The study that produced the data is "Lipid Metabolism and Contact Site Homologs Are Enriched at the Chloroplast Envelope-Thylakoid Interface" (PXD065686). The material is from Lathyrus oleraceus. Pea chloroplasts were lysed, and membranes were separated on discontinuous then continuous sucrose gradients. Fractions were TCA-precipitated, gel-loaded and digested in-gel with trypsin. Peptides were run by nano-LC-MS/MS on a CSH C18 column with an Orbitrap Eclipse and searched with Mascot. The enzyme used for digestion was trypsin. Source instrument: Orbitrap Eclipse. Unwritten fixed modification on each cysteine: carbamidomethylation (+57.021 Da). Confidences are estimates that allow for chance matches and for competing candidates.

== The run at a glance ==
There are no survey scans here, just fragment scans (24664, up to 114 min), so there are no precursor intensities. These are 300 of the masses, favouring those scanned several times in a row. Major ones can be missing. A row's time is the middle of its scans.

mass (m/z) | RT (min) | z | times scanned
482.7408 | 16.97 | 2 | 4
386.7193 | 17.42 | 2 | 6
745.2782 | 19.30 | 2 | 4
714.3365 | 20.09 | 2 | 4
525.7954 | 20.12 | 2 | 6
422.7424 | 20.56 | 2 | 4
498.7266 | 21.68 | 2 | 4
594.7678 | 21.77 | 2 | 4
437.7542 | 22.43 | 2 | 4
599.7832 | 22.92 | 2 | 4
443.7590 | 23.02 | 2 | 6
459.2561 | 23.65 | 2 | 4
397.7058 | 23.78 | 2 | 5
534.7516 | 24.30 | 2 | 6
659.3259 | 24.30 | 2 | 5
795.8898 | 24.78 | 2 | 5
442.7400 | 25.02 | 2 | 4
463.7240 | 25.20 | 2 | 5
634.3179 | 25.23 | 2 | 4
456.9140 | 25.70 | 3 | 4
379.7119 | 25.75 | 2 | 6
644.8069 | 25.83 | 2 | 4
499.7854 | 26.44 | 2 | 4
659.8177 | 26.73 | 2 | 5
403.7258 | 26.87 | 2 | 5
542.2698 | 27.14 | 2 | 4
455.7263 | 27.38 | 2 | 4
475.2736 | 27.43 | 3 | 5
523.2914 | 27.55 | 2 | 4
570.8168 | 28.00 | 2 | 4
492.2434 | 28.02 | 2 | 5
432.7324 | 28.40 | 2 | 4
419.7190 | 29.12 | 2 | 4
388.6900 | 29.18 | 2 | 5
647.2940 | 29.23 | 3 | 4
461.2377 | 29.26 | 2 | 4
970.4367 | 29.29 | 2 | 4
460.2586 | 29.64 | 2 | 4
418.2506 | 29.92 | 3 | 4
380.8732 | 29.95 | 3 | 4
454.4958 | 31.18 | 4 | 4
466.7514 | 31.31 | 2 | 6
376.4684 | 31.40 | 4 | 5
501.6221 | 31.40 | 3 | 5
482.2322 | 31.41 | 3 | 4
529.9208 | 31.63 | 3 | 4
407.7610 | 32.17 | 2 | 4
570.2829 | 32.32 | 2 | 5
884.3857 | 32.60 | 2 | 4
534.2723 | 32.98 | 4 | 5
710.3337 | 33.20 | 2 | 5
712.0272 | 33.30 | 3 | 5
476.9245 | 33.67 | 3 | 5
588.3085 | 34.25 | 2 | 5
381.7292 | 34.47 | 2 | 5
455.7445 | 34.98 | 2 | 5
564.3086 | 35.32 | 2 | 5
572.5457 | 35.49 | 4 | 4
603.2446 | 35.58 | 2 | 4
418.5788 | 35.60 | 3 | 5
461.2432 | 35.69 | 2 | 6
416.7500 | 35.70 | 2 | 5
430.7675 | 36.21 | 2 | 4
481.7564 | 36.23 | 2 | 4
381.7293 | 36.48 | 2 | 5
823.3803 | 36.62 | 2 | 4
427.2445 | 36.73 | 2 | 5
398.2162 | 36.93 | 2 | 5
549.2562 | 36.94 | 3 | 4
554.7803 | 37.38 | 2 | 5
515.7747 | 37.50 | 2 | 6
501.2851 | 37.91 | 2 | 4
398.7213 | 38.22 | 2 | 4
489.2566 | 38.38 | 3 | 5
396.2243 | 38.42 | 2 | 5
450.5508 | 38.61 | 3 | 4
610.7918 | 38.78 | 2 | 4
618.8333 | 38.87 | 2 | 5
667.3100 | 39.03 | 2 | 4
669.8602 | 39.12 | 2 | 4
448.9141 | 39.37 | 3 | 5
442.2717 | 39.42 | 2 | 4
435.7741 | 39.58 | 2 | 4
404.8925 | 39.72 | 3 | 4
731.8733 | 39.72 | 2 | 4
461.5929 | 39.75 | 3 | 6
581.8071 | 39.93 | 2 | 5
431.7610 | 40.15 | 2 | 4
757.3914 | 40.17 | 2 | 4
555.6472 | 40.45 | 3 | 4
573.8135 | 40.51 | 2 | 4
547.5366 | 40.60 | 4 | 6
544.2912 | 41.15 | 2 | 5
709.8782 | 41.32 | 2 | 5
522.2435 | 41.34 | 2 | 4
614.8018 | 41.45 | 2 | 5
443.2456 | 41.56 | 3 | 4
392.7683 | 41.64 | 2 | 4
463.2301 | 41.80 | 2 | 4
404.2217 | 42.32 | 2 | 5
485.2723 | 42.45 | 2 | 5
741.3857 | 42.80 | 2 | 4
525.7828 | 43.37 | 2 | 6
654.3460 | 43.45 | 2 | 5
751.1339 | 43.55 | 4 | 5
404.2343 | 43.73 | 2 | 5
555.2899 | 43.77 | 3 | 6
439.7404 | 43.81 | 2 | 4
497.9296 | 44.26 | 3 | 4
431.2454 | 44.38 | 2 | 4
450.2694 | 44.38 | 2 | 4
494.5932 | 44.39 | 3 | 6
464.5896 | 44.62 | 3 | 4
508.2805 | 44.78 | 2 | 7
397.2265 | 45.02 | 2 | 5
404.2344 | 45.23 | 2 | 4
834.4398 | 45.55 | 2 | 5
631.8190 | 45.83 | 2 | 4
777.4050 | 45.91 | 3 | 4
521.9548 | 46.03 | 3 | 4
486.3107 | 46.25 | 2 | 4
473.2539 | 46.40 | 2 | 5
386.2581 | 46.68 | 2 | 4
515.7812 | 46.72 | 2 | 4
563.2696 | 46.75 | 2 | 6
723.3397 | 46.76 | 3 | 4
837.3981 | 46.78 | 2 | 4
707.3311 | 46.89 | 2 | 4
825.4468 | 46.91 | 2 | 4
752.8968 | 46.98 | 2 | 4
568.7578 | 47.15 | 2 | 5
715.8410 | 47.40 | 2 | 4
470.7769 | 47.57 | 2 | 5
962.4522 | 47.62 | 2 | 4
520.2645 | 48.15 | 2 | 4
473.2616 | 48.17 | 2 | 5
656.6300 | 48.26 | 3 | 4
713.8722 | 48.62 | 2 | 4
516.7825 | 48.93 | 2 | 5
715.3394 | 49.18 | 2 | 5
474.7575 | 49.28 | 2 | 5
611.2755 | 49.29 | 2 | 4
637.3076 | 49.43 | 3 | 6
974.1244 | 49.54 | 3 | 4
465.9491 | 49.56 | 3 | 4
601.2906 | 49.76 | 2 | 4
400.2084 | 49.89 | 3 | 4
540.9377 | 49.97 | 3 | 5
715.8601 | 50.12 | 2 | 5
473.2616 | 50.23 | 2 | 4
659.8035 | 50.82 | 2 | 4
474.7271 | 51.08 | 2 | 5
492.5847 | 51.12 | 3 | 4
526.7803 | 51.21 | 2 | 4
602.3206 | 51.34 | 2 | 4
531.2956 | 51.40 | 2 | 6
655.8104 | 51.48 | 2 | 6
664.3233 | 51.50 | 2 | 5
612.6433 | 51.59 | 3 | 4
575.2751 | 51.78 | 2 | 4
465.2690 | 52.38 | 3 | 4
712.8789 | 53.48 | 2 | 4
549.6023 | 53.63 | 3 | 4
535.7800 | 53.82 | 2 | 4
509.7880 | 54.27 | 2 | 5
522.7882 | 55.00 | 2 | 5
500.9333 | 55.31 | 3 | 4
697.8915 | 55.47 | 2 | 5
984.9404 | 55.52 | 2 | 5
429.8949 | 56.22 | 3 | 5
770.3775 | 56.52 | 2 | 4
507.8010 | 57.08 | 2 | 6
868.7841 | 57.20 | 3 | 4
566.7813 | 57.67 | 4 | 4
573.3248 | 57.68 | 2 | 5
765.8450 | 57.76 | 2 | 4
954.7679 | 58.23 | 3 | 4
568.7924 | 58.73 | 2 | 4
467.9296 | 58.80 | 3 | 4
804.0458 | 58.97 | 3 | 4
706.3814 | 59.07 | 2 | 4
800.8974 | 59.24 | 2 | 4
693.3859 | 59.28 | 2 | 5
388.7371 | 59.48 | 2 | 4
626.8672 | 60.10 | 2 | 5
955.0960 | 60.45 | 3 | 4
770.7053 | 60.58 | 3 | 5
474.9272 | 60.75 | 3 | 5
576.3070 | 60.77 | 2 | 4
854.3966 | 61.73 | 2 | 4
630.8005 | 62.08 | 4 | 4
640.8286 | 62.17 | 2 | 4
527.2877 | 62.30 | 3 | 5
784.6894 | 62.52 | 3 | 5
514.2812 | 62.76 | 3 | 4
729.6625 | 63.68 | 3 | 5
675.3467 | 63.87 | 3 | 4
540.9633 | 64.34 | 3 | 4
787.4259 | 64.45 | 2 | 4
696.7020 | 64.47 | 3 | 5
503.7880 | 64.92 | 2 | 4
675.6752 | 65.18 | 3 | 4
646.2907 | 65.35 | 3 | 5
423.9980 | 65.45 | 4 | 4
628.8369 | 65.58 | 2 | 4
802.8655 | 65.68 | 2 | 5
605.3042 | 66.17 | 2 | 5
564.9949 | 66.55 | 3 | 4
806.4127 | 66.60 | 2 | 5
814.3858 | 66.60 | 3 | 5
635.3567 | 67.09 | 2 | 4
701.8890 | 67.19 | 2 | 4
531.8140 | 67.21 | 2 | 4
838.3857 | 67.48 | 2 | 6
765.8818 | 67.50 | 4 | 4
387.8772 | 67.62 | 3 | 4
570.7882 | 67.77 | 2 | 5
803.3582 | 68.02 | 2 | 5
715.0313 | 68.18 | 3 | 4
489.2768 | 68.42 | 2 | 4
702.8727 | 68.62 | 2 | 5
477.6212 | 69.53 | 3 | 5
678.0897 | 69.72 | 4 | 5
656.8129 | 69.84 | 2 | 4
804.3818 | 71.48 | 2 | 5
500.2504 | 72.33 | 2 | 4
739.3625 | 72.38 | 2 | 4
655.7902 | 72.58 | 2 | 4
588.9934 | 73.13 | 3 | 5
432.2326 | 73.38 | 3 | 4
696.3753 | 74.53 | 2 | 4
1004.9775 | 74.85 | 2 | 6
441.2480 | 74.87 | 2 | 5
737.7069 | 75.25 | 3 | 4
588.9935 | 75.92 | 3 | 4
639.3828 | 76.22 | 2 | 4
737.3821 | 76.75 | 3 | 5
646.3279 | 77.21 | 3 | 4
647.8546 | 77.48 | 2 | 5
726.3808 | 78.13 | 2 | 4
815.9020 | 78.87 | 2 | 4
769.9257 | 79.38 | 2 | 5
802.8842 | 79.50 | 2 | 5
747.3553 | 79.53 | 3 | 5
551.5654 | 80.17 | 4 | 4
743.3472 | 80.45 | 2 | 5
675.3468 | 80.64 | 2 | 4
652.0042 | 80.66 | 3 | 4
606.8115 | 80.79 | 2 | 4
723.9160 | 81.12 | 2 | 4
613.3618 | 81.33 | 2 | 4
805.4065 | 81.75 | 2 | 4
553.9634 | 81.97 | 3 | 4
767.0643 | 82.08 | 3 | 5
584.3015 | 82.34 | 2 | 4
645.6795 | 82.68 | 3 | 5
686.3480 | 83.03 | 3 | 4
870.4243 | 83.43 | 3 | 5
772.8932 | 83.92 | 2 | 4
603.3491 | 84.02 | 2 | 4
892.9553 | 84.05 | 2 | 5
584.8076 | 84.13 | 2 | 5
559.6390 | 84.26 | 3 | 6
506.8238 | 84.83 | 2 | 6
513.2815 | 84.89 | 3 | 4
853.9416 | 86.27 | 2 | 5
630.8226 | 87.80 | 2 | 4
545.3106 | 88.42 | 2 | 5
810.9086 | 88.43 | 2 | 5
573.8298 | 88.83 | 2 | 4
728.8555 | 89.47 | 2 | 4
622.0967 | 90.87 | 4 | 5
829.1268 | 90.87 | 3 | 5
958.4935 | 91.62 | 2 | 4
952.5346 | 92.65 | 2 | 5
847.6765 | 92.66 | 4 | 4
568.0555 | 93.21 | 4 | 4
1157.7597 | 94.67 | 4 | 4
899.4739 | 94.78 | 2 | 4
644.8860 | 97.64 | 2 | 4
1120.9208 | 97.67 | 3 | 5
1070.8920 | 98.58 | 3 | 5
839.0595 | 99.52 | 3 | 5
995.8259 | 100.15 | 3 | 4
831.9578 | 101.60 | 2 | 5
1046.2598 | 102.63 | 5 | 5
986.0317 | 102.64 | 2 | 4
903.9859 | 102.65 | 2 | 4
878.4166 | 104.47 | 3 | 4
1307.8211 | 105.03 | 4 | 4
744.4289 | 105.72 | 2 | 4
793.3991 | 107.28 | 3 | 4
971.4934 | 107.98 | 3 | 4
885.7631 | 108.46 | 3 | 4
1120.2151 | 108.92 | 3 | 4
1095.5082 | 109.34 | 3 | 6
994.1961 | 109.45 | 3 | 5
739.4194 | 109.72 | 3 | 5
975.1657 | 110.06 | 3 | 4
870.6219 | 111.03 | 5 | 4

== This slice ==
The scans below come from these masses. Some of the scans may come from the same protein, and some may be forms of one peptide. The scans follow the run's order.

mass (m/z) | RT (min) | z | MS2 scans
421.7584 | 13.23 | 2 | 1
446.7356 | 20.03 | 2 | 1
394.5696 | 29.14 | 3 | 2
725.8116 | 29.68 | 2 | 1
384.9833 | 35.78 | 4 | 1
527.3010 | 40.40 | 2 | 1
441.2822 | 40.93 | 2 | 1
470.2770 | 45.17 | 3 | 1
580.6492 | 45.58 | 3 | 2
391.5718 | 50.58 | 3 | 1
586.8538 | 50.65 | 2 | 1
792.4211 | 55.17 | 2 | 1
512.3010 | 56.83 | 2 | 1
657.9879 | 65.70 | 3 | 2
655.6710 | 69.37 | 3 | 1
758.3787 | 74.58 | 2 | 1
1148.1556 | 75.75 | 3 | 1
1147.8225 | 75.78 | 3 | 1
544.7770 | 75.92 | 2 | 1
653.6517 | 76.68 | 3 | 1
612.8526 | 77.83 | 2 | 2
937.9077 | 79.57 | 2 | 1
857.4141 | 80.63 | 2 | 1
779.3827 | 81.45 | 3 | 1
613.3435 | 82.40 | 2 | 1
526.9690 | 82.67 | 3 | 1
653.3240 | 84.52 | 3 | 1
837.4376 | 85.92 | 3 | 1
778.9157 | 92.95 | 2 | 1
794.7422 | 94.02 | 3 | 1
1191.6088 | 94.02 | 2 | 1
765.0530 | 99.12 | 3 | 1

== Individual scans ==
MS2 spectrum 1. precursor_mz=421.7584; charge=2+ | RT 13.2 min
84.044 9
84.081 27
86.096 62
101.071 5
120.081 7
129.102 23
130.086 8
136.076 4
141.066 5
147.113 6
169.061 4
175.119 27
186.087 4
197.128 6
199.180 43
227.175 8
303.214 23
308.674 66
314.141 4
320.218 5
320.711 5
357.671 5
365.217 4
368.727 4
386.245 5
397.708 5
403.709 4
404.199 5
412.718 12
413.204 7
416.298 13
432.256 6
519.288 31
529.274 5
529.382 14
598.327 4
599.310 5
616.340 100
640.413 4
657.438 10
Peak assignments: 84.044 imm. E-H2O, 84.081 imm. K-NH3, 86.096 imm. L/I, 175.119 y1, 199.180 a2, 227.175 b2, 303.214 y2, 308.674 y5 2+, 365.217 y6 2+, 432.256 y3, 519.288 y4, 598.327 y5-H2O, 599.310 y5-NH3, 616.340 y5
ID: ILPSEKR
ID confidence: almost certain, 99%
Protein: Protein Ycf2 (ycf2, A0A0F6NGE9)

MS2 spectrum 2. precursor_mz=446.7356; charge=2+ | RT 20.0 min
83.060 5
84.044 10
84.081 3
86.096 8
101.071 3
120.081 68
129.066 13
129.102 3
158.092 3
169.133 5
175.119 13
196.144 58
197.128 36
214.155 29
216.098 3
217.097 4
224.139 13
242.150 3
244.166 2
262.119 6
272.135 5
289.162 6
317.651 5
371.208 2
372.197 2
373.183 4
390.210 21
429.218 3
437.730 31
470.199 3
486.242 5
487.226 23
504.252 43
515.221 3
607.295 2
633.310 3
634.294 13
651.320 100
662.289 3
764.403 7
Peak assignments: 84.044 imm. Q-NH3, 86.096 imm. L/I, 101.071 a1, 120.081 imm. F, 158.092 y1-NH3, 175.119 y1, 214.155 a2, 216.098 int(NT), 224.139 b2-H2O, 242.150 b2, 262.119 int(FN), 272.135 y2-NH3, 289.162 y2, 317.651 y5-NH3 2+, 371.208 b3-H2O, 372.197 y3-H2O, 373.183 y3-NH3, 390.210 y3, 437.730 parent-H2O 2+, 486.242 y4-H2O, 487.226 y4-NH3, 504.252 y4, 633.310 y5-H2O, 634.294 y5-NH3, 651.320 y5, 764.403 y6
ID: QIFNTNR
ID confidence: almost certain, 99%
Protein: Protein Ycf2 (ycf2, A0A0F6NGE9)

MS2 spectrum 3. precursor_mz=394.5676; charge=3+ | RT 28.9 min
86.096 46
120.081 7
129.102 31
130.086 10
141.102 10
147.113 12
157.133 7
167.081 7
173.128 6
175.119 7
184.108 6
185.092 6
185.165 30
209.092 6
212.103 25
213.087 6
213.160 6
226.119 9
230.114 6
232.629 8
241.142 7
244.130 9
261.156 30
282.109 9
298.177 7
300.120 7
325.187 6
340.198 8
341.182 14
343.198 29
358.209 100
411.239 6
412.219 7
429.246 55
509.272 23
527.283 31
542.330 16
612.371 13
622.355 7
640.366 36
Peak assignments: 86.096 imm. L/I, 129.102 y1-H2O, 130.086 y1-NH3, 147.113 y1, 167.081 int(PS-H2O), 184.108 int(PN-CO), 185.092 int(PS), 212.103 int(PN), 213.087 int(DP), 244.130 y2-NH3, 261.156 y2, 282.109 int(DPS-H2O), 298.177 int(PSL), 300.120 int(DPS), 325.187 b3-H2O, 340.198 y3-H2O, 341.182 y3-NH3, 343.198 b3, 358.209 y3, 412.219 y4-NH3, 429.246 y4, 509.272 b5-H2O, 527.283 b5, 542.330 y5, 612.371 a6, 622.355 b6-H2O, 640.366 b6
ID: KVDPSLIAPNK
ID confidence: almost certain, 99%
Protein: Protein Ycf2 (ycf2, A0A0F6NGE9)

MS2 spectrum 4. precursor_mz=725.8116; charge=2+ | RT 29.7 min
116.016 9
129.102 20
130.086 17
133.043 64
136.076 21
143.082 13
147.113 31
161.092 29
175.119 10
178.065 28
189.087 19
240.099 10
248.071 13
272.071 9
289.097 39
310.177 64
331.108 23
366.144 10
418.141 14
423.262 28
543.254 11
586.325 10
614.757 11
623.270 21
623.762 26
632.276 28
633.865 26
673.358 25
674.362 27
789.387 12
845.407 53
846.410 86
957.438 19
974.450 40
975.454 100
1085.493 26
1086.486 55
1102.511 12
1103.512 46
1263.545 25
Peak assignments: 129.102 y1-H2O, 130.086 y1-NH3, 133.043 imm. C(cam), 136.076 imm. Y, 147.113 y1, 161.092 a2, 189.087 b2, 310.177 y2, 331.108 b3-H2O, 418.141 int(CQE), 423.262 y3, 586.325 y4, 673.358 y5, 845.407 y7, 974.450 y8, 1085.493 y9-NH3, 1102.511 y9
ID: TSCQEGDSYLYK
ID confidence: almost certain, 99%
Protein: Protein Ycf2 (ycf2, A0A0F6NGE9)

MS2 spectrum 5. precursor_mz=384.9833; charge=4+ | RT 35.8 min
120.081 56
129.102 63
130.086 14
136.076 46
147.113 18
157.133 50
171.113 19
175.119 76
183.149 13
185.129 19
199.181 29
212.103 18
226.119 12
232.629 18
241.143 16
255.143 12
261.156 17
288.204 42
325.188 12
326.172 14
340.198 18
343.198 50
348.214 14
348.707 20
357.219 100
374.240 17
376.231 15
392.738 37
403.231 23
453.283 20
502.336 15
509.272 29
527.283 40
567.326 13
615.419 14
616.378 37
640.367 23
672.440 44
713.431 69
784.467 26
Compared with scan 3, the neutral mass is about 355.22 Da heavier. Recurring here: that scan's b3, b5, b6, y1 and y2. Shifted by that mass: scan 3's y3 to 713.431 (y6 here), y4 to 784.467 (y7 here).
Peak assignments: 129.102 y1-H2O, 130.086 y1-NH3, 147.113 y1, 157.133 int(IA-CO), 185.129 int(IA), 212.103 int(PN), 255.143 b5-H2O 2+, 261.156 y2, 325.188 b3-H2O, 326.172 b3-NH3, 340.198 int(PNK), 343.198 b3, 348.707 y6-NH3 2+, 357.219 y6 2+, 374.240 y3, 392.738 y7 2+, 453.283 int(PNKL), 502.336 y4, 509.272 b5-H2O, 527.283 b5, 567.326 int(PNKLN), 616.378 y5, 640.367 b6, 713.431 y6, 784.467 y7
ID: KVDPSLIAPNKLNK
ID confidence: almost certain, 99%
Protein: Protein Ycf2 (ycf2, A0A0F6NGE9)

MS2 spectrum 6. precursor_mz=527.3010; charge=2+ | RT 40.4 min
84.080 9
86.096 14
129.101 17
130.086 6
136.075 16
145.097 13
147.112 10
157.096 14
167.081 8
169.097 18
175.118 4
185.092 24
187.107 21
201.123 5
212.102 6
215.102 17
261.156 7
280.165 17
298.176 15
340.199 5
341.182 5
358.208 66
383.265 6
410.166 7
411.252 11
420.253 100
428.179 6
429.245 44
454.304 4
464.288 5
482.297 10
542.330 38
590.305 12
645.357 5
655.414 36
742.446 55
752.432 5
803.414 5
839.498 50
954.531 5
Relative to scan 3, this peptide measures about 128.09 Da lighter. The peaks in common include scan 3's y1, y2, y3, y4 and y5. Shifted by that mass: scan 3's b3 to 215.102 (b2 here).
Peak assignments: 84.080 imm. K-NH3, 86.096 imm. L/I, 129.101 y1-H2O, 130.086 y1-NH3, 147.112 y1, 157.096 int(PS-CO), 167.081 int(PS-H2O), 169.097 int(AP), 185.092 int(PS), 187.107 a2, 201.123 int(SL), 212.102 int(PN), 215.102 b2, 261.156 y2, 280.165 int(PSL-H2O), 298.176 int(PSL), 340.199 y3-H2O, 341.182 y3-NH3, 358.208 y3, 411.252 y8-H2O 2+, 420.253 y8 2+, 429.245 y4, 482.297 int(PSLIA), 542.330 y5, 655.414 y6, 742.446 y7, 839.498 y8, 954.531 y9
ID: VDPSLIAPNK
ID confidence: almost certain, 99%
Protein: Protein Ycf2 (ycf2, A0A0F6NGE9)

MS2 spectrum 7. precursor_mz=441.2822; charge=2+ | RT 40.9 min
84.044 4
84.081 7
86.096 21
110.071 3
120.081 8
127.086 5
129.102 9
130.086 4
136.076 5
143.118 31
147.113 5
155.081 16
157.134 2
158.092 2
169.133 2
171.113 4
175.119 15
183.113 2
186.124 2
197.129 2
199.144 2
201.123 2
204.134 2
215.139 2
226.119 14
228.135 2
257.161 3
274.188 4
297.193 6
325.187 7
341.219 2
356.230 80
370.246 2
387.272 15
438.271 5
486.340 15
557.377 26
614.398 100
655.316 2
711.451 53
Peak assignments: 86.096 imm. L/I, 127.086 int(PG-CO), 143.118 a2, 155.081 int(PG), 158.092 y1-NH3, 169.133 int(VP-CO), 171.113 b2, 175.119 y1, 197.129 int(VP), 226.119 int(PGA), 228.135 int(GAV), 257.161 y2-NH3, 274.188 y2, 297.193 a4, 325.187 b4, 341.219 int(GAVL), 356.230 y7 2+, 370.246 y3-NH3, 387.272 y3, 438.271 int(PGAVL), 486.340 y4, 557.377 y5, 614.398 y6, 711.451 y7
ID: AVPGAVLVR
ID confidence: almost certain, 99%
Protein: Uncharacterized protein (KIW84_020076, A0A9D4Y4R5)

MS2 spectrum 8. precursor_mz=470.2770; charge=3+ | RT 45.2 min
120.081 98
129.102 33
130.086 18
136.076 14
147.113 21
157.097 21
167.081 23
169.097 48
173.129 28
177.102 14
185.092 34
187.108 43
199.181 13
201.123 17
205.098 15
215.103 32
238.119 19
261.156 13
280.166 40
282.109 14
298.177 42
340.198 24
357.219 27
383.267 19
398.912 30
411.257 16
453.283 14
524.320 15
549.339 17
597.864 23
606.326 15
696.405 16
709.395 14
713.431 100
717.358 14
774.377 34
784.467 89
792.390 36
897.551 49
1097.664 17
Compared with scan 5, the neutral mass is about 128.09 Da lighter. Shared peaks include that scan's y1, y2, y6, y6 2+ and y7. Moved by the same mass: scan 5's b3 to 215.103 (b2 here).
Peak assignments: 129.102 y1-H2O, 130.086 y1-NH3, 147.113 y1, 187.108 a2, 215.103 b2, 261.156 y2, 280.166 int(PSL-H2O), 298.177 int(PSL), 340.198 int(PNK), 357.219 y6 2+, 398.912 y11 3+, 411.257 int(PSLI), 453.283 int(PNKL), 549.339 y10 2+, 597.864 y11 2+, 713.431 y6, 784.467 y7, 897.551 y8, 1097.664 y10
ID: VDPSLIAPNKLNK
ID confidence: almost certain, 99%
Protein: Protein Ycf2 (ycf2, A0A0F6NGE9)

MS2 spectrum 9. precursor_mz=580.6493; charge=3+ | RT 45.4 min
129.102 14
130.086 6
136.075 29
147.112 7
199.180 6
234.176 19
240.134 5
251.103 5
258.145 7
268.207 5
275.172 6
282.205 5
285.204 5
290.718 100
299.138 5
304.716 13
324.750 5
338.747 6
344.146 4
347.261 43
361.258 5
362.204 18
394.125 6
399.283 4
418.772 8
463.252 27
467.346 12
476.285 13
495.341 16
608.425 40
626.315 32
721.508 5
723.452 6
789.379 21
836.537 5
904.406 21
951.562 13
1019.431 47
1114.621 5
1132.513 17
Peak assignments: 129.102 y1-H2O, 130.086 y1-NH3, 136.075 imm. Y, 147.112 y1, 258.145 y2-NH3, 275.172 y2, 285.204 b2, 304.716 b5 2+, 344.146 int(LDD), 361.258 b6 2+, 362.204 y3, 394.125 int(DDY), 418.772 b7 2+, 463.252 y4, 467.346 a4, 476.285 b8 2+, 495.341 b4, 608.425 b5, 626.315 y5, 721.508 b6, 789.379 y6, 836.537 b7, 904.406 y7, 951.562 b8, 1019.431 y8, 1114.621 b9, 1132.513 y9
ID: RKPLLLDDYYTSQK
ID confidence: almost certain, 99%
Protein: Protein Ycf2 (ycf2, A0A0F6NGE9)

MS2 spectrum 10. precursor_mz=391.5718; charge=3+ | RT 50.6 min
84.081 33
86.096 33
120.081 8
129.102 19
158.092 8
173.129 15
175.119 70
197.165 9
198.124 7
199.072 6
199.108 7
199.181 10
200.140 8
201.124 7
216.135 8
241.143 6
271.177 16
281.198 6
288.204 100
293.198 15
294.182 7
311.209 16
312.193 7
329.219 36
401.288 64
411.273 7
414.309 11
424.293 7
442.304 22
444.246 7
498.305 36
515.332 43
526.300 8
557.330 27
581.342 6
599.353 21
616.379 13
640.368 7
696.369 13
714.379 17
Peak assignments: 84.081 imm. K-NH3, 86.096 imm. L/I, 158.092 y1-NH3, 173.129 int(SI-CO), 175.119 y1, 198.124 b2-H2O, 199.108 b2-NH3, 201.124 int(SI), 216.135 b2, 271.177 y2-NH3, 288.204 y2, 311.209 b3-H2O, 312.193 b3-NH3, 329.219 b3, 401.288 y3, 414.309 a4, 424.293 b4-H2O, 442.304 b4, 498.305 y4-NH3, 515.332 y4, 557.330 b5, 599.353 y5-NH3, 616.379 y5, 640.368 b6-H2O, 714.379 y6-NH3
ID: KSIIDTNIIR
ID confidence: almost certain, 99%
Protein: Protein Ycf2 (ycf2, A0A0F6NGE9)

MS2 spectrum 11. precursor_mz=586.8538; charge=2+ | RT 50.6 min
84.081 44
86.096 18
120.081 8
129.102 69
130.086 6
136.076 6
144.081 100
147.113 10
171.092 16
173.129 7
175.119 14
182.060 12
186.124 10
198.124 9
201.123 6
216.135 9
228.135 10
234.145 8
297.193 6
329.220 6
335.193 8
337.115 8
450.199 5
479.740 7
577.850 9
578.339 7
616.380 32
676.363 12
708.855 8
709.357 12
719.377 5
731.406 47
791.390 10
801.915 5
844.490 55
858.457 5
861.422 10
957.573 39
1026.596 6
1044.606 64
Same neutral mass as scan 10, at another charge and at about the same time. Shared peaks include that scan's b2, b3, y1 and y5.
Peak assignments: 84.081 imm. K-NH3, 86.096 imm. L/I, 173.129 int(SI-CO), 175.119 y1, 198.124 b2-H2O, 201.123 int(SI), 216.135 b2, 228.135 int(NI), 329.220 b3, 577.850 parent-H2O 2+, 578.339 parent-NH3 2+, 616.380 y5, 731.406 y6, 844.490 y7, 957.573 y8, 1026.596 y9-H2O, 1044.606 y9
ID: KSIIDTNIIR
ID confidence: almost certain, 99%
Protein: Protein Ycf2 (ycf2, A0A0F6NGE9)

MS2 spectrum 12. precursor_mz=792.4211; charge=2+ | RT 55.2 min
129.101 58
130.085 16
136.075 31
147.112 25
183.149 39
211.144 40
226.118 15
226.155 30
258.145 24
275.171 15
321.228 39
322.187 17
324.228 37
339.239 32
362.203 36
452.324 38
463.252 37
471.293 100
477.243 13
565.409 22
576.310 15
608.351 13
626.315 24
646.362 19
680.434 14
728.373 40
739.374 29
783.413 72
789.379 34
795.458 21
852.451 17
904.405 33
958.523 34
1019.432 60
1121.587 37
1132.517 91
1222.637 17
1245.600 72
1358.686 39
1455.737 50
Against scan 9, this peptide measures about 156.10 Da lighter. Recurring here: that scan's y2, y3, y4, y5, y6, y7, y8 and y9. Moved by the same mass: scan 9's b4 to 339.239 (b3 here), b5 to 452.324 (b4 here), b6 to 565.409 (b5 here), b7 to 680.434 (b6 here), b8 to 795.458 (b7 here).
Peak assignments: 129.101 y1-H2O, 130.085 y1-NH3, 136.075 imm. Y, 147.112 y1, 183.149 int(PL-CO), 211.144 int(PL), 226.155 b2, 258.145 y2-NH3, 275.171 y2, 321.228 b3-H2O, 324.228 int(PLL), 339.239 b3, 362.203 y3, 452.324 b4, 463.252 y4, 565.409 b5, 626.315 y5, 680.434 b6, 728.373 y12 2+, 783.413 parent-H2O 2+, 789.379 y6, 795.458 b7, 904.405 y7, 958.523 b8, 1019.432 y8, 1121.587 b9, 1132.517 y9, 1222.637 b10, 1245.600 y10, 1358.686 y11, 1455.737 y12
ID: KPLLLDDYYTSQK
ID confidence: almost certain, 99%
Protein: Protein Ycf2 (ycf2, A0A0F6NGE9)

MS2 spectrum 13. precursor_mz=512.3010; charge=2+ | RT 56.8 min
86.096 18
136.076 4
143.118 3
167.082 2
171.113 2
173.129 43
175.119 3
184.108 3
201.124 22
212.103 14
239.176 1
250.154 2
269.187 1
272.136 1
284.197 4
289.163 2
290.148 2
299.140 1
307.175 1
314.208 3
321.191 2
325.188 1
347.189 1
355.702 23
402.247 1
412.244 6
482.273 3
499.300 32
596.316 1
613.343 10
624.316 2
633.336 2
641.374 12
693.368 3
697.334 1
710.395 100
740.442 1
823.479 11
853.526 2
Peak assignments: 86.096 imm. L/I, 173.129 a2, 175.119 y1, 184.108 int(PN-CO), 201.124 b2, 212.103 int(PN), 250.154 y4 2+, 272.136 y2-NH3, 289.163 y2, 307.175 y5 2+, 314.208 b3, 325.188 int(IPN), 347.189 y6-NH3 2+, 355.702 y6 2+, 402.247 y3, 412.244 y7 2+, 482.273 y4-NH3, 499.300 y4, 596.316 y5-NH3, 613.343 y5, 693.368 y6-NH3, 710.395 y6, 823.479 y7
ID: SIIPNPINR
ID confidence: almost certain, 99%
Protein: Protein Ycf2 (ycf2, A0A0F6NGE9)
Probable co-eluting peptide: AVLVPALQGR, 2+, precursor 512.32. Ions: 171.113 b2, 284.197 b3, 641.374 y6, 740.442 y7, 853.526 y8

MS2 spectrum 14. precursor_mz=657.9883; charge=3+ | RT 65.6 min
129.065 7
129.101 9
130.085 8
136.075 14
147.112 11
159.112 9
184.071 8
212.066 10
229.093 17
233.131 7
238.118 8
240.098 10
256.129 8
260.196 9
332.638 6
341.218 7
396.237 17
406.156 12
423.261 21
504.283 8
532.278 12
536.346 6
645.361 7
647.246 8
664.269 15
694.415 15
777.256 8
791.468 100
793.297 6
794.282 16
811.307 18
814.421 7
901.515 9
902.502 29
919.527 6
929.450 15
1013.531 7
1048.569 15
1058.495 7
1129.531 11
Peak assignments: 129.101 y1-H2O, 130.085 y1-NH3, 136.075 imm. Y, 147.112 y1, 212.066 b2-NH3, 229.093 b2, 238.118 int(PGT-H2O), 256.129 int(PGT), 260.196 y2, 396.237 y7 2+, 423.261 y3, 532.278 int(PGTIY), 536.346 y4, 645.361 int(PGTIYL), 647.246 b6-NH3, 664.269 b6, 694.415 y6, 791.468 y7, 793.297 b7-H2O, 794.282 b7-NH3, 811.307 b7, 901.515 y8-H2O, 902.502 y8-NH3, 919.527 y8, 929.450 y16 2+, 1048.569 y9
ID: NNSGYQM(ox)IEQPGTIYLK
ID confidence: almost certain, 99%
Protein: Protein Ycf2 (ycf2, A0A0F6NGE9)

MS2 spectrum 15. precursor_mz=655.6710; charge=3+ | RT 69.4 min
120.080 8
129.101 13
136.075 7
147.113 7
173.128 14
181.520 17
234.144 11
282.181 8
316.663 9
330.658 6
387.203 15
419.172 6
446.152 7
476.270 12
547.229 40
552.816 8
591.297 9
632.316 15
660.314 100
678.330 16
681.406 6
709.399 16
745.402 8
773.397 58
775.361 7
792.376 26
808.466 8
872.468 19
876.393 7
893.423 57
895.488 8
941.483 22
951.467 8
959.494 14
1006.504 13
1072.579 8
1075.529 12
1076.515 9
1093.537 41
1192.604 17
Peak assignments: 129.101 y1-H2O, 147.113 y1, 234.144 y2, 330.658 b5 2+, 387.203 b6 2+, 419.172 b3, 446.152 int(NSDE), 476.270 y4, 547.229 b4, 591.297 y5, 632.316 a5, 660.314 b5, 678.330 y6, 709.399 b6-CH4SO, 745.402 a6, 773.397 b6, 792.376 y7, 808.466 b7-CH4SO, 872.468 b7, 876.393 y8-NH3, 893.423 y8, 941.483 b8-H2O, 959.494 b8, 1006.504 y9, 1072.579 b9, 1075.529 y10-H2O, 1076.515 y10-NH3, 1093.537 y10, 1192.604 y11
ID: RM(ox)DQILVSLTNSDELSK
ID confidence: almost certain, 99%
Protein: Protein Ycf2 (ycf2, A0A0F6NGE9)

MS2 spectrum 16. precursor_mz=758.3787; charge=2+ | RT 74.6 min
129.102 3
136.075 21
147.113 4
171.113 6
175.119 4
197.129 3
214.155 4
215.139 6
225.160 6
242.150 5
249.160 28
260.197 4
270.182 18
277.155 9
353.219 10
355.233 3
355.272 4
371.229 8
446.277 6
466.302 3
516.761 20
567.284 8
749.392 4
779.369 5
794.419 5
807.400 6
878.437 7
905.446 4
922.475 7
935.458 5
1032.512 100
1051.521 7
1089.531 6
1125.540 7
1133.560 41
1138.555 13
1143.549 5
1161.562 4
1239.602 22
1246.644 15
Peak assignments: 129.102 y1-H2O, 136.075 imm. Y, 147.113 y1, 249.160 a2, 260.197 y2, 277.155 b2, 446.277 y3, 794.419 y6, 905.446 y7-NH3, 922.475 y7, 1051.521 y8, 1138.555 y9, 1239.602 y10
ID: YLTSEQNSFWLK
ID confidence: almost certain, 99%
Protein: Protein Ycf2 (ycf2, A0A0F6NGE9)

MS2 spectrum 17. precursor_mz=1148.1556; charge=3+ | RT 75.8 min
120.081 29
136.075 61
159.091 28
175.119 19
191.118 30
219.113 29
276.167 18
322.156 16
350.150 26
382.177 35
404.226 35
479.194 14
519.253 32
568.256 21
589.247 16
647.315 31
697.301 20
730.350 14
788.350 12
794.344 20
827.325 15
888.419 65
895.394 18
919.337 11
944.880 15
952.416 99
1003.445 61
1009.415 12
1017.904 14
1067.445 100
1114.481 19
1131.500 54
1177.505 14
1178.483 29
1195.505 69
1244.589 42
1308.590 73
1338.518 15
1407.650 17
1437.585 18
Peak assignments: 120.081 imm. F, 136.075 imm. Y, 159.091 imm. W, 175.119 y1, 191.118 a2, 219.113 b2, 276.167 y2, 322.156 int(YW-CO), 350.150 int(YW), 382.177 b3, 404.226 y3, 479.194 int(YWE), 519.253 y4, 568.256 b4, 589.247 y10-H2O 2+, 647.315 y5, 697.301 b5, 730.350 y6-CH4SO, 794.344 y6, 888.419 y8-CH4SO, 895.394 y7, 952.416 y8, 1003.445 y9-CH4SO, 1017.904 b17 2+, 1067.445 y9, 1131.500 y10-CH4SO, 1178.483 y10-NH3, 1195.505 y10, 1244.589 y11-CH4SO, 1308.590 y11, 1407.650 y12
ID: FAYWEGSFQDKDDNDSEVLQDGTM(ox)QDQTR isolated at M+1
ID confidence: almost certain, 99%
Protein: Protein Ycf2 (ycf2, A0A0F6NGE9)

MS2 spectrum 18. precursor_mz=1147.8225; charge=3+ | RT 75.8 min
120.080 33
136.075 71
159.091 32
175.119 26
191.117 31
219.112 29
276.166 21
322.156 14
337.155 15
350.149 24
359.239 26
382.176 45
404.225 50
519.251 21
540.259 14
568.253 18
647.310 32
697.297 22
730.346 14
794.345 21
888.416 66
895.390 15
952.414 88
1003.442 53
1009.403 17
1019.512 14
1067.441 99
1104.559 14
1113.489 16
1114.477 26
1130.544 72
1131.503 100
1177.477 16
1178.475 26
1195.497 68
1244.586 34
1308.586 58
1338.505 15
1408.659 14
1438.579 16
Peak assignments: 120.080 imm. F, 136.075 imm. Y, 159.091 imm. W, 175.119 y1, 191.117 a2, 219.112 b2, 276.166 y2, 322.156 int(YW-CO), 350.149 int(YW), 382.176 b3, 404.225 y3, 519.251 y4, 540.259 a4, 568.253 b4, 647.310 y5, 697.297 b5, 730.346 y6-CH4SO, 794.345 y6, 888.416 y8-CH4SO, 895.390 y7, 952.414 y8, 1003.442 y9-CH4SO, 1067.441 y9, 1131.503 y10-CH4SO, 1178.475 y10-NH3, 1195.497 y10, 1244.586 y11-CH4SO, 1308.586 y11
ID: FAYWEGSFQDKDDNDSEVLQDGTM(ox)QDQTR
ID confidence: almost certain, 99%
Protein: Protein Ycf2 (ycf2, A0A0F6NGE9)

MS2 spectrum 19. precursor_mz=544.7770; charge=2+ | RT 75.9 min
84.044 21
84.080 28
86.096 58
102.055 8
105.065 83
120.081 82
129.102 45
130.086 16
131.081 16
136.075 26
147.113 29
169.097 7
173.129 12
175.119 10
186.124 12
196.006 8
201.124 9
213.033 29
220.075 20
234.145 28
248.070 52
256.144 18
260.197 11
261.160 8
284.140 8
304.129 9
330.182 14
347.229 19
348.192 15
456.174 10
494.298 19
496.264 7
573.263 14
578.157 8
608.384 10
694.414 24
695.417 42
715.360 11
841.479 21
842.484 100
Peak assignments: 84.080 imm. K-NH3, 86.096 imm. L/I, 120.081 imm. F, 129.102 y1-H2O, 130.086 y1-NH3, 147.113 y1, 220.075 a2, 234.145 y2, 248.070 b2, 330.182 int(FSI-H2O), 347.229 y3, 348.192 int(FSI), 494.298 y4, 694.414 y6, 841.479 y7
ID: SCFSIFLSK
ID confidence: almost certain, 99%
Protein: Protein Ycf2 (ycf2, A0A0F6NGE9)

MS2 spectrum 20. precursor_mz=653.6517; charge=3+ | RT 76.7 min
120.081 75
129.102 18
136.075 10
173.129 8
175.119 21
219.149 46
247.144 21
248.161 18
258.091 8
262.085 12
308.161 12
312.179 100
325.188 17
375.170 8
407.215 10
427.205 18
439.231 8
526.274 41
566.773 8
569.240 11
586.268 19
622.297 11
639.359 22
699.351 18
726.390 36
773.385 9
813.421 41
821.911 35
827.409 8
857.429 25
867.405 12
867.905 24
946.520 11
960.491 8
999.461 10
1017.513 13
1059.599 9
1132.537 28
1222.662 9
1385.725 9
Peak assignments: 120.081 imm. F, 175.119 y1, 262.085 int(NM(ox)), 308.161 b3-NH3, 312.179 y2, 325.188 b3, 375.170 int(LNM(ox)), 407.215 y7 2+, 427.205 y3, 439.231 b4, 526.274 y4, 566.773 y10 2+, 569.240 b5-NH3, 586.268 b5, 639.359 y5, 699.351 b6, 726.390 y6, 813.421 y7, 827.409 b7, 960.491 y8, 999.461 b9, 1017.513 y9, 1132.537 y10
ID: NPLNM(ox)IQN(deam)GFSSIVDHR
ID confidence: almost certain, 98%
Protein: Protein Ycf2 (ycf2, A0A0F6NGE9)

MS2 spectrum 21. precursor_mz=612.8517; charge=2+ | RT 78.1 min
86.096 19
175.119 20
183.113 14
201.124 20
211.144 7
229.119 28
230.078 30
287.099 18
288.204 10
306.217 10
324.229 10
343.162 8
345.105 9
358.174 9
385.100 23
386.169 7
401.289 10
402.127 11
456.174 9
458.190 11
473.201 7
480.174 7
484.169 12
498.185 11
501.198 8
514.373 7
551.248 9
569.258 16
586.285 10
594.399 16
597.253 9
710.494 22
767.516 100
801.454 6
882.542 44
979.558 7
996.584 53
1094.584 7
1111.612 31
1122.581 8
Peak assignments: 86.096 imm. L/I, 175.119 y1, 201.124 a2, 211.144 int(PL), 229.119 b2, 230.078 int(DN), 287.099 int(NDG), 288.204 y2, 306.217 y5 2+, 324.229 int(PLL), 343.162 b3, 345.105 int(DND), 386.169 int(NDGV), 401.289 y3, 402.127 int(DNDG), 458.190 b4, 498.185 b5-NH3, 514.373 y4, 594.399 y5-NH3, 597.253 b6-NH3, 710.494 y6, 767.516 y7, 882.542 y8, 979.558 y9-NH3, 996.584 y9, 1094.584 y10-NH3, 1111.612 y10
ID: LDNDGVPLLLR
ID confidence: almost certain, 99%
Protein: Protein Ycf2 (ycf2, A0A0F6NGE9)

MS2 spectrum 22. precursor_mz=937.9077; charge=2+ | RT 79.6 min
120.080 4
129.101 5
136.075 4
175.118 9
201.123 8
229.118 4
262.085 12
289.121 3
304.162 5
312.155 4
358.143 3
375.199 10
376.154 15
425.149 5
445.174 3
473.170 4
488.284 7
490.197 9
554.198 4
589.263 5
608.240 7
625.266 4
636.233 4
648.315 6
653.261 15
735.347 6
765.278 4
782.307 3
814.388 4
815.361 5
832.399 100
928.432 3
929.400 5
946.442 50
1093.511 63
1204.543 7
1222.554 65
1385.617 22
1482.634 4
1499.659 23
Peak assignments: 120.080 imm. F, 136.075 imm. Y, 175.118 y1, 201.123 a2, 229.118 b2, 262.085 int(M(ox)N), 304.162 y2, 312.155 b3-CH4SO, 358.143 b3-H2O, 375.199 y3, 376.154 b3, 425.149 int(M(ox)NY), 473.170 b4-NH3, 488.284 y4, 490.197 b4, 589.263 b5-CH4SO, 625.266 a5, 636.233 b5-NH3, 648.315 y5, 653.261 b5, 735.347 y6, 765.278 b6-NH3, 782.307 b6, 814.388 y7-H2O, 832.399 y7, 928.432 y8-H2O, 929.400 parent-NH3 2+, 946.442 y8, 1093.511 y9, 1204.543 y10-H2O, 1222.554 y10, 1385.617 y11, 1482.634 y12-NH3, 1499.659 y12
ID: DLM(ox)NYEFNPSCLAER
ID confidence: almost certain, 99%
Protein: Protein Ycf2 (ycf2, A0A0F6NGE9)

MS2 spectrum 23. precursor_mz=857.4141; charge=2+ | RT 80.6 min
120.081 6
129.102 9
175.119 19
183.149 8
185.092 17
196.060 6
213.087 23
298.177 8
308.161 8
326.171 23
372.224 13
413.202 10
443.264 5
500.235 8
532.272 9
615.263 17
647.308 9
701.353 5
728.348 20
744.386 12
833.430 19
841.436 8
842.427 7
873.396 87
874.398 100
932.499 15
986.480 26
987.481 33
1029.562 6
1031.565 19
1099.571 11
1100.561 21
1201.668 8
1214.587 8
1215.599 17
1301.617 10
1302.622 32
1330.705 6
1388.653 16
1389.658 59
Peak assignments: 175.119 y1, 185.092 a2, 213.087 b2, 298.177 a3, 308.161 b3-H2O, 326.171 b3, 413.202 b4, 500.235 b5, 532.272 y4, 615.263 b6, 728.348 b7, 841.436 b8, 873.396 y7, 986.480 y8, 987.481 y8 13C, 1099.571 y9, 1214.587 y10, 1301.617 y11, 1388.653 y12
ID: DPISSDIIPEDELDR
ID confidence: almost certain, 99%
Protein: Protein Ycf2 (ycf2, A0A0F6NGE9)

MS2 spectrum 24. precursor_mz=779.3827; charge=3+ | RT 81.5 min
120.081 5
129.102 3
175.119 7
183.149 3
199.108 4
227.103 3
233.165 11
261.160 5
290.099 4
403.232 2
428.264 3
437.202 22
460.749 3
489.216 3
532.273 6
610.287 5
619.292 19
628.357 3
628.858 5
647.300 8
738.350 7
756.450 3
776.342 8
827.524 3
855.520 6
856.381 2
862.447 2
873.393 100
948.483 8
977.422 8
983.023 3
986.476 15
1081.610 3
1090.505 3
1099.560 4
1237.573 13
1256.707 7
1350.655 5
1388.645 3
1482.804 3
Relative to scan 23, the neutral mass is about 622.31 Da heavier. The peaks in common include that scan's y1, y4, y7, y8, y9 and y12. Moved by the same mass: scan 23's b3 to 948.483 (b8 here), b6 to 1237.573 (b11 here), b7 to 1350.655 (b12 here).
Peak assignments: 120.081 imm. F, 175.119 y1, 199.108 int(PE-CO), 227.103 int(PE), 233.165 a2, 261.160 b2, 290.099 int(SSD), 403.232 y3, 437.202 y7 2+, 532.273 y4, 610.287 b11-H2O 2+, 619.292 b11 2+, 647.300 y5, 738.350 b6, 776.342 y6, 873.393 y7, 948.483 b8, 986.476 y8, 1099.560 y9, 1237.573 b11, 1350.655 b12, 1388.645 y12
ID: FLSM(ox)KDPISSDIIPEDELDR
ID confidence: almost certain, 99%
Protein: Protein Ycf2 (ycf2, A0A0F6NGE9)
Probable co-eluting peptide: RFQPVKVPEPTVDETIQILK, 3+, precursor 779.78. Ions: 628.357 b5, 756.450 b6, 855.520 b7, 1081.610 b9, 1256.707 y11, 1482.804 y13

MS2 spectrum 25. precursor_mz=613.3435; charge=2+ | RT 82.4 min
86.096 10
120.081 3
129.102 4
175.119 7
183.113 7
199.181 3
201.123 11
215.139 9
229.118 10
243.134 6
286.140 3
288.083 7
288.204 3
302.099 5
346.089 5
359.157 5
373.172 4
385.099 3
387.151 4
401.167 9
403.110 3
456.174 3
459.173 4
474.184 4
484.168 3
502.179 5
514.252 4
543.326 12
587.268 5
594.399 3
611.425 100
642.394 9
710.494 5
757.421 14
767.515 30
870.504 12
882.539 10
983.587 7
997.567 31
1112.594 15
Relative to scan 21, the neutral mass is about 0.98 Da heavier. Recurring here: scan 21's b2, y1, y2, y6, y7 and y8. Moved by the same mass: scan 21's b4 to 459.173, y9 to 997.567, y10 to 1112.594.
Peak assignments: 86.096 imm. L/I, 175.119 y1, 201.123 a2, 229.118 b2, 288.083 int(N(deam)DG), 288.204 y2, 346.089 int(DN(deam)D), 387.151 int(N(deam)DGV), 403.110 int(DN(deam)DG), 459.173 b4, 594.399 y5-NH3, 611.425 y5, 710.494 y6, 767.515 y7, 882.539 y8, 997.567 y9, 1112.594 y10
ID: LDN(deam)DGVPLLLR
ID confidence: almost certain, 99%
Protein: Protein Ycf2 (ycf2, A0A0F6NGE9)

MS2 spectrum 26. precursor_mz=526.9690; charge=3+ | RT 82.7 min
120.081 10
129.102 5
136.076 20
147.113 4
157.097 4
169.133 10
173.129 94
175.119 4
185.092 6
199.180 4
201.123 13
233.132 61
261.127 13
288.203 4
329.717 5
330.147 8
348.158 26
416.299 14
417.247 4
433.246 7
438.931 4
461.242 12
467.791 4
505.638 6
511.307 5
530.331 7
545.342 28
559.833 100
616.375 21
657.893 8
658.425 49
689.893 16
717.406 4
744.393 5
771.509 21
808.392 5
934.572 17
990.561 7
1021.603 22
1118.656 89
Peak assignments: 129.102 y1-H2O, 136.076 imm. Y, 147.113 y1, 157.097 int(PS-CO), 173.129 a2, 185.092 int(PS), 201.123 b2, 233.132 int(LM(ox)-CO), 261.127 int(LM(ox)), 329.717 y5 2+, 330.147 b3-H2O, 348.158 b3, 416.299 y3, 433.246 a4, 461.242 b4, 467.791 y7 2+, 505.638 parent-CH4SO 3+, 511.307 y8 2+, 545.342 y4, 559.833 y9 2+, 616.375 y10 2+, 657.893 y11-CH4SO 2+, 658.425 y5, 689.893 y11 2+, 744.393 b7-CH4SO, 771.509 y6, 808.392 b7, 934.572 y7, 1021.603 y8, 1118.656 y9
ID: SLM(ox)IPSYIIELRK
ID confidence: almost certain, 99%
Protein: Protein Ycf2 (ycf2, A0A0F6NGE9)

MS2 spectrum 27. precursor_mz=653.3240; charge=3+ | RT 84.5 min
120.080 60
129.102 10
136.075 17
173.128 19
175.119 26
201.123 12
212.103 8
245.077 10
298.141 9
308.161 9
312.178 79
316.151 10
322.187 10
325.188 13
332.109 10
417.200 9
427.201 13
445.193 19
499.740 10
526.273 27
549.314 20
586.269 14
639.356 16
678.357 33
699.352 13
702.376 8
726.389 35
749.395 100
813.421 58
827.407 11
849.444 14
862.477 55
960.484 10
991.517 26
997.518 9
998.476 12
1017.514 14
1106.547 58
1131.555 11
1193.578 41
Against scan 20, the neutral mass is about 0.98 Da lighter. Shared peaks include that scan's y2, y3, y4, y5, y6, y7, y8 and y9. Shifted by that mass: scan 20's b9 to 998.476, y10 to 1131.555.
Peak assignments: 120.080 imm. F, 173.128 int(SI-CO), 175.119 y1, 201.123 int(SI), 212.103 b2, 308.161 b3-NH3, 312.178 y2, 325.188 b3, 427.201 y3, 526.273 y4, 586.269 b5, 639.356 y5, 699.352 b6, 726.389 y6, 813.421 y7, 827.407 b7, 960.484 y8, 998.476 b9, 1017.514 y9, 1131.555 y10
ID: NPLNM(ox)IQNGFSSIVDHR
ID confidence: almost certain, 98%
Protein: Protein Ycf2 (ycf2, A0A0F6NGE9)

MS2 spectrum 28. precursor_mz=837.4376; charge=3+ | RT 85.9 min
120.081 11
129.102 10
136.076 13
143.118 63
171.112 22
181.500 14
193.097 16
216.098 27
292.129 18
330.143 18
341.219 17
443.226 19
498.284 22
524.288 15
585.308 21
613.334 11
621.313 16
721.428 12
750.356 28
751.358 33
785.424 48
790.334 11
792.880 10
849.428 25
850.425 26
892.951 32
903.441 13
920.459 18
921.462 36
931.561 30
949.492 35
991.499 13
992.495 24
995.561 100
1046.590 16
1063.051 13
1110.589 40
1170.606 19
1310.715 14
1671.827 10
Peak assignments: 129.102 y1-H2O, 136.076 imm. Y, 143.118 a2, 171.112 b2, 216.098 int(SQ), 330.143 int(SQN), 341.219 int(NLL), 443.226 int(SQNL), 498.284 y8 2+, 585.308 y4, 613.334 b6, 721.428 y6-CH4SO, 785.424 y6, 892.951 y15 2+, 931.561 y8-CH4SO, 949.492 y16 2+, 995.561 y8, 1046.590 y9-CH4SO, 1063.051 y18 2+, 1110.589 y9, 1170.606 y20 2+, 1310.715 y11, 1671.827 y14
ID: AVSQNLLLSNCSIDPISIYM(ox)KK
ID confidence: almost certain, 99%
Protein: Protein Ycf2 (ycf2, A0A0F6NGE9)
Probable co-eluting peptide: GYAFLTM(ox)DSEEGAQAAVEQFNGR, 3+, precursor 836.38. Ions: 292.129 b3, 621.313 y5, 750.356 y6, 849.428 y7, 920.459 y8, 991.499 y9

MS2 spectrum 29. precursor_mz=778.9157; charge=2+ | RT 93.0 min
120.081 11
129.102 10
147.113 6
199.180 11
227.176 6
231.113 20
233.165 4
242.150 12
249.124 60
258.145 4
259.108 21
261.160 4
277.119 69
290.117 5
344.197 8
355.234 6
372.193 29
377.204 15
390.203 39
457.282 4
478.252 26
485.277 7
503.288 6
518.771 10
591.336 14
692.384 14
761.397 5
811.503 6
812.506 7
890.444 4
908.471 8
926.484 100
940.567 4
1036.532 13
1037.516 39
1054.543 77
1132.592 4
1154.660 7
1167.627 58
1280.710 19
Peak assignments: 120.081 imm. F, 129.102 y1-H2O, 147.113 y1, 199.180 int(LL-CO), 227.176 int(LL), 233.165 int(FL-CO), 242.150 int(LQ), 249.124 a2, 258.145 y2-H2O, 259.108 b2-H2O, 261.160 int(FL), 277.119 b2, 355.234 int(LLQ), 372.193 b3-H2O, 377.204 y3, 390.203 b3, 478.252 y4, 485.277 b4-H2O, 503.288 b4, 518.771 y9-H2O 2+, 591.336 y5, 692.384 y6, 908.471 y8-H2O, 926.484 y8, 1036.532 y9-H2O, 1037.516 y9-NH3, 1054.543 y9, 1167.627 y10, 1280.710 y11
ID: EFLLQFSTLTTEK
ID confidence: almost certain, 99%
Protein: Protein Ycf2 (ycf2, A0A0F6NGE9)

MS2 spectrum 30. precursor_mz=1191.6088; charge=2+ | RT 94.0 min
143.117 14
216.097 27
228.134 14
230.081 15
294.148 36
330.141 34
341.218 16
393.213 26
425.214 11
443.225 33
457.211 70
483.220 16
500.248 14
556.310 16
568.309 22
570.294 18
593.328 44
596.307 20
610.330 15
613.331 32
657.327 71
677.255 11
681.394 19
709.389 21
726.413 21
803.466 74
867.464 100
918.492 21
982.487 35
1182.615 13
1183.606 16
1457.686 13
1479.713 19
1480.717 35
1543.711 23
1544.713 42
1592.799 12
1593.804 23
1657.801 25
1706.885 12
Against scan 28, this peptide measures about 128.09 Da lighter. The peaks in common include that scan's b6. Shifted by that mass: scan 28's y4 to 457.211 (y3 here), y6 to 657.327 (y5 here), y8 to 867.464 (y7 here), y9 to 982.487 (y8 here), y11 to 1182.615 (y10 here).
Peak assignments: 143.117 a2, 216.097 int(SQ), 228.134 int(NL), 294.148 y2, 330.141 int(SQN), 341.218 int(NLL), 393.213 y3-CH4SO, 443.225 int(SQNL), 457.211 y3, 483.220 b5-NH3, 500.248 b5, 570.294 y4, 593.328 y5-CH4SO, 596.307 b6-NH3, 613.331 b6, 657.327 y5, 709.389 b7-NH3, 726.413 b7, 803.466 y7-CH4SO, 867.464 y7, 918.492 y8-CH4SO, 982.487 y8, 1182.615 y10, 1479.713 y13-CH4SO, 1543.711 y13, 1544.713 y13 13C, 1592.799 y14-CH4SO
ID: AVSQNLLLSNCSIDPISIYM(ox)K
ID confidence: almost certain, 99%
Protein: Protein Ycf2 (ycf2, A0A0F6NGE9)

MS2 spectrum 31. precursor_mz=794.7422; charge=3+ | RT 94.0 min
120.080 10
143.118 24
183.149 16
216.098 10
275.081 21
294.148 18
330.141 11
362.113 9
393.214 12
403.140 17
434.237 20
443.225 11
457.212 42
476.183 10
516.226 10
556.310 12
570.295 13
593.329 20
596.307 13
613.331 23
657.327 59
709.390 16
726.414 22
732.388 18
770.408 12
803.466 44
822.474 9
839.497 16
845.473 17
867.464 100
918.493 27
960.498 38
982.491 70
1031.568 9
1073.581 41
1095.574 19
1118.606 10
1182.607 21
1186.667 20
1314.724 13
The same neutral mass as scan 30, in a different charge state and at about the same time. Recurring here: scan 30's b7, y2, y3, y4, y5, y7, y8 and y10.
Peak assignments: 143.118 a2, 216.098 int(SQ), 275.081 int(NC), 294.148 y2, 330.141 int(SQN), 362.113 int(SNC), 393.214 y3-CH4SO, 434.237 y7 2+, 443.225 int(SQNL), 457.212 y3, 476.183 int(CSID), 570.295 y4, 593.329 y5-CH4SO, 596.307 b6-NH3, 613.331 b6, 657.327 y5, 709.390 b7-NH3, 726.414 b7, 770.408 y6, 803.466 y7-CH4SO, 822.474 b8-NH3, 839.497 b8, 867.464 y7, 918.493 y8-CH4SO, 982.491 y8, 1095.574 y9, 1118.606 y10-CH4SO, 1182.607 y10
ID: AVSQNLLLSNCSIDPISIYM(ox)K
ID confidence: almost certain, 99%
Protein: Protein Ycf2 (ycf2, A0A0F6NGE9)

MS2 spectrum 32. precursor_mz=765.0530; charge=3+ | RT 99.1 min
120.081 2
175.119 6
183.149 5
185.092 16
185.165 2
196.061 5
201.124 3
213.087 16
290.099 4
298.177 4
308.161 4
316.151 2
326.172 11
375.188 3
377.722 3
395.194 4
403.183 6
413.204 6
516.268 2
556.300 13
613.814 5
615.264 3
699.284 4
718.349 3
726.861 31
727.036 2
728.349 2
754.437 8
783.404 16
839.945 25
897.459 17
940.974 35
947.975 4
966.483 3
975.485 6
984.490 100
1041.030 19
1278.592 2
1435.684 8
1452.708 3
Against scan 23, this peptide measures about 579.32 Da heavier. The peaks in common include that scan's b2, b3, b4, b6, b7 and y1. Moved by the same mass: that scan's y7 to 1452.708 (y11 here).
Peak assignments: 120.081 imm. F, 175.119 y1, 185.092 a2, 201.124 int(IS), 213.087 b2, 290.099 int(SSD), 298.177 a3, 308.161 b3-H2O, 316.151 int(SDI), 326.172 b3, 377.722 y5 2+, 395.194 b4-H2O, 403.183 int(ISSD), 413.204 b4, 556.300 y8 2+, 613.814 y9 2+, 615.264 b6, 699.284 int(PEDELD), 718.349 y11-NH3 2+, 726.861 y11 2+, 728.349 b7, 754.437 y5, 783.404 y12 2+, 839.945 y13 2+, 897.459 y14 2+, 940.974 y15 2+, 975.485 y16-H2O 2+, 984.490 y16 2+, 1041.030 y17 2+, 1435.684 y11-NH3, 1452.708 y11
ID: DPISSDIIPEDELDRFYLR
ID confidence: almost certain, 99%
Protein: Protein Ycf2 (ycf2, A0A0F6NGE9)

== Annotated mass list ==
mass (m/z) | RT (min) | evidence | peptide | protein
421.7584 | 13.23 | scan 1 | ILPSEKR | ycf2
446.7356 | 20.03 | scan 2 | QIFNTNR | ycf2
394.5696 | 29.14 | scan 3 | KVDPSLIAPNK | ycf2
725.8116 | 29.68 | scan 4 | TSCQEGDSYLYK | ycf2
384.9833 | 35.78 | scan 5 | KVDPSLIAPNKLNK | ycf2
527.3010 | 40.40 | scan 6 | VDPSLIAPNK | ycf2
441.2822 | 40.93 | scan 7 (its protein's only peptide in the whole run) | AVPGAVLVR | Uncharacterized protein (A0A9D4Y4R5) (rests on one peptide)
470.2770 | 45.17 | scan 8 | VDPSLIAPNKLNK | ycf2
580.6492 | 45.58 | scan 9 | RKPLLLDDYYTSQK | ycf2
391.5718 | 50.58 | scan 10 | KSIIDTNIIR | ycf2
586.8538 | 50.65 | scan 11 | KSIIDTNIIR | ycf2
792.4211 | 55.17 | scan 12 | KPLLLDDYYTSQK | ycf2
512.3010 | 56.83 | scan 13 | SIIPNPINR | ycf2
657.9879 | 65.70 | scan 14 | NNSGYQM(ox)IEQPGTIYLK | ycf2
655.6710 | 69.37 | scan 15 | RM(ox)DQILVSLTNSDELSK | ycf2
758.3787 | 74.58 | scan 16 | YLTSEQNSFWLK | ycf2
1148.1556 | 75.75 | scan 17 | FAYWEGSFQDKDDNDSEVLQDGTM(ox)QDQTR isolated at M+1 | ycf2
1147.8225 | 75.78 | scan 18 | FAYWEGSFQDKDDNDSEVLQDGTM(ox)QDQTR | ycf2
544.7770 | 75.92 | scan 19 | SCFSIFLSK | ycf2
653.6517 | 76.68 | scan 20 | NPLNM(ox)IQN(deam)GFSSIVDHR | ycf2
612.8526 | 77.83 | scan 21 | LDNDGVPLLLR | ycf2
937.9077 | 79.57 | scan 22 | DLM(ox)NYEFNPSCLAER | ycf2
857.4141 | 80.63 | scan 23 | DPISSDIIPEDELDR | ycf2
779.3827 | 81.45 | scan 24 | FLSM(ox)KDPISSDIIPEDELDR | ycf2
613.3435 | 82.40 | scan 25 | LDN(deam)DGVPLLLR | ycf2
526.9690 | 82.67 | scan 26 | SLM(ox)IPSYIIELRK | ycf2
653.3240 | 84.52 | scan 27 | NPLNM(ox)IQNGFSSIVDHR | ycf2
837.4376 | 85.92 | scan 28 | AVSQNLLLSNCSIDPISIYM(ox)KK | ycf2
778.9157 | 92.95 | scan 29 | EFLLQFSTLTTEK | ycf2
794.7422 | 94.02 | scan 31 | AVSQNLLLSNCSIDPISIYM(ox)K | ycf2
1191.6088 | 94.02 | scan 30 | AVSQNLLLSNCSIDPISIYM(ox)K | ycf2
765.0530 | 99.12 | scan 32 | DPISSDIIPEDELDRFYLR | ycf2

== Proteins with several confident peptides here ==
- Scans 1, 2, 3, 4, 5, 6, 8, 9, 10, 11, 12, 13, 14, 15, 16, 17, 18, 19, 20, 21, 22, 23, 24, 25, 26, 27, 28, 29, 30, 31 and 32: 26 peptides of Protein Ycf2 (ycf2, A0A0F6NGE9). These scans cover residues 508-521, 728-734, 755-763, 910-922, 927-938, 977-985, 1038-1084, 1093-1107, 1243-1266, 1328-1341, 1371-1377, 1406-1415, 1445-1478, 1554-1564, 1569-1585 and 1638-1666 of its 1822 residues.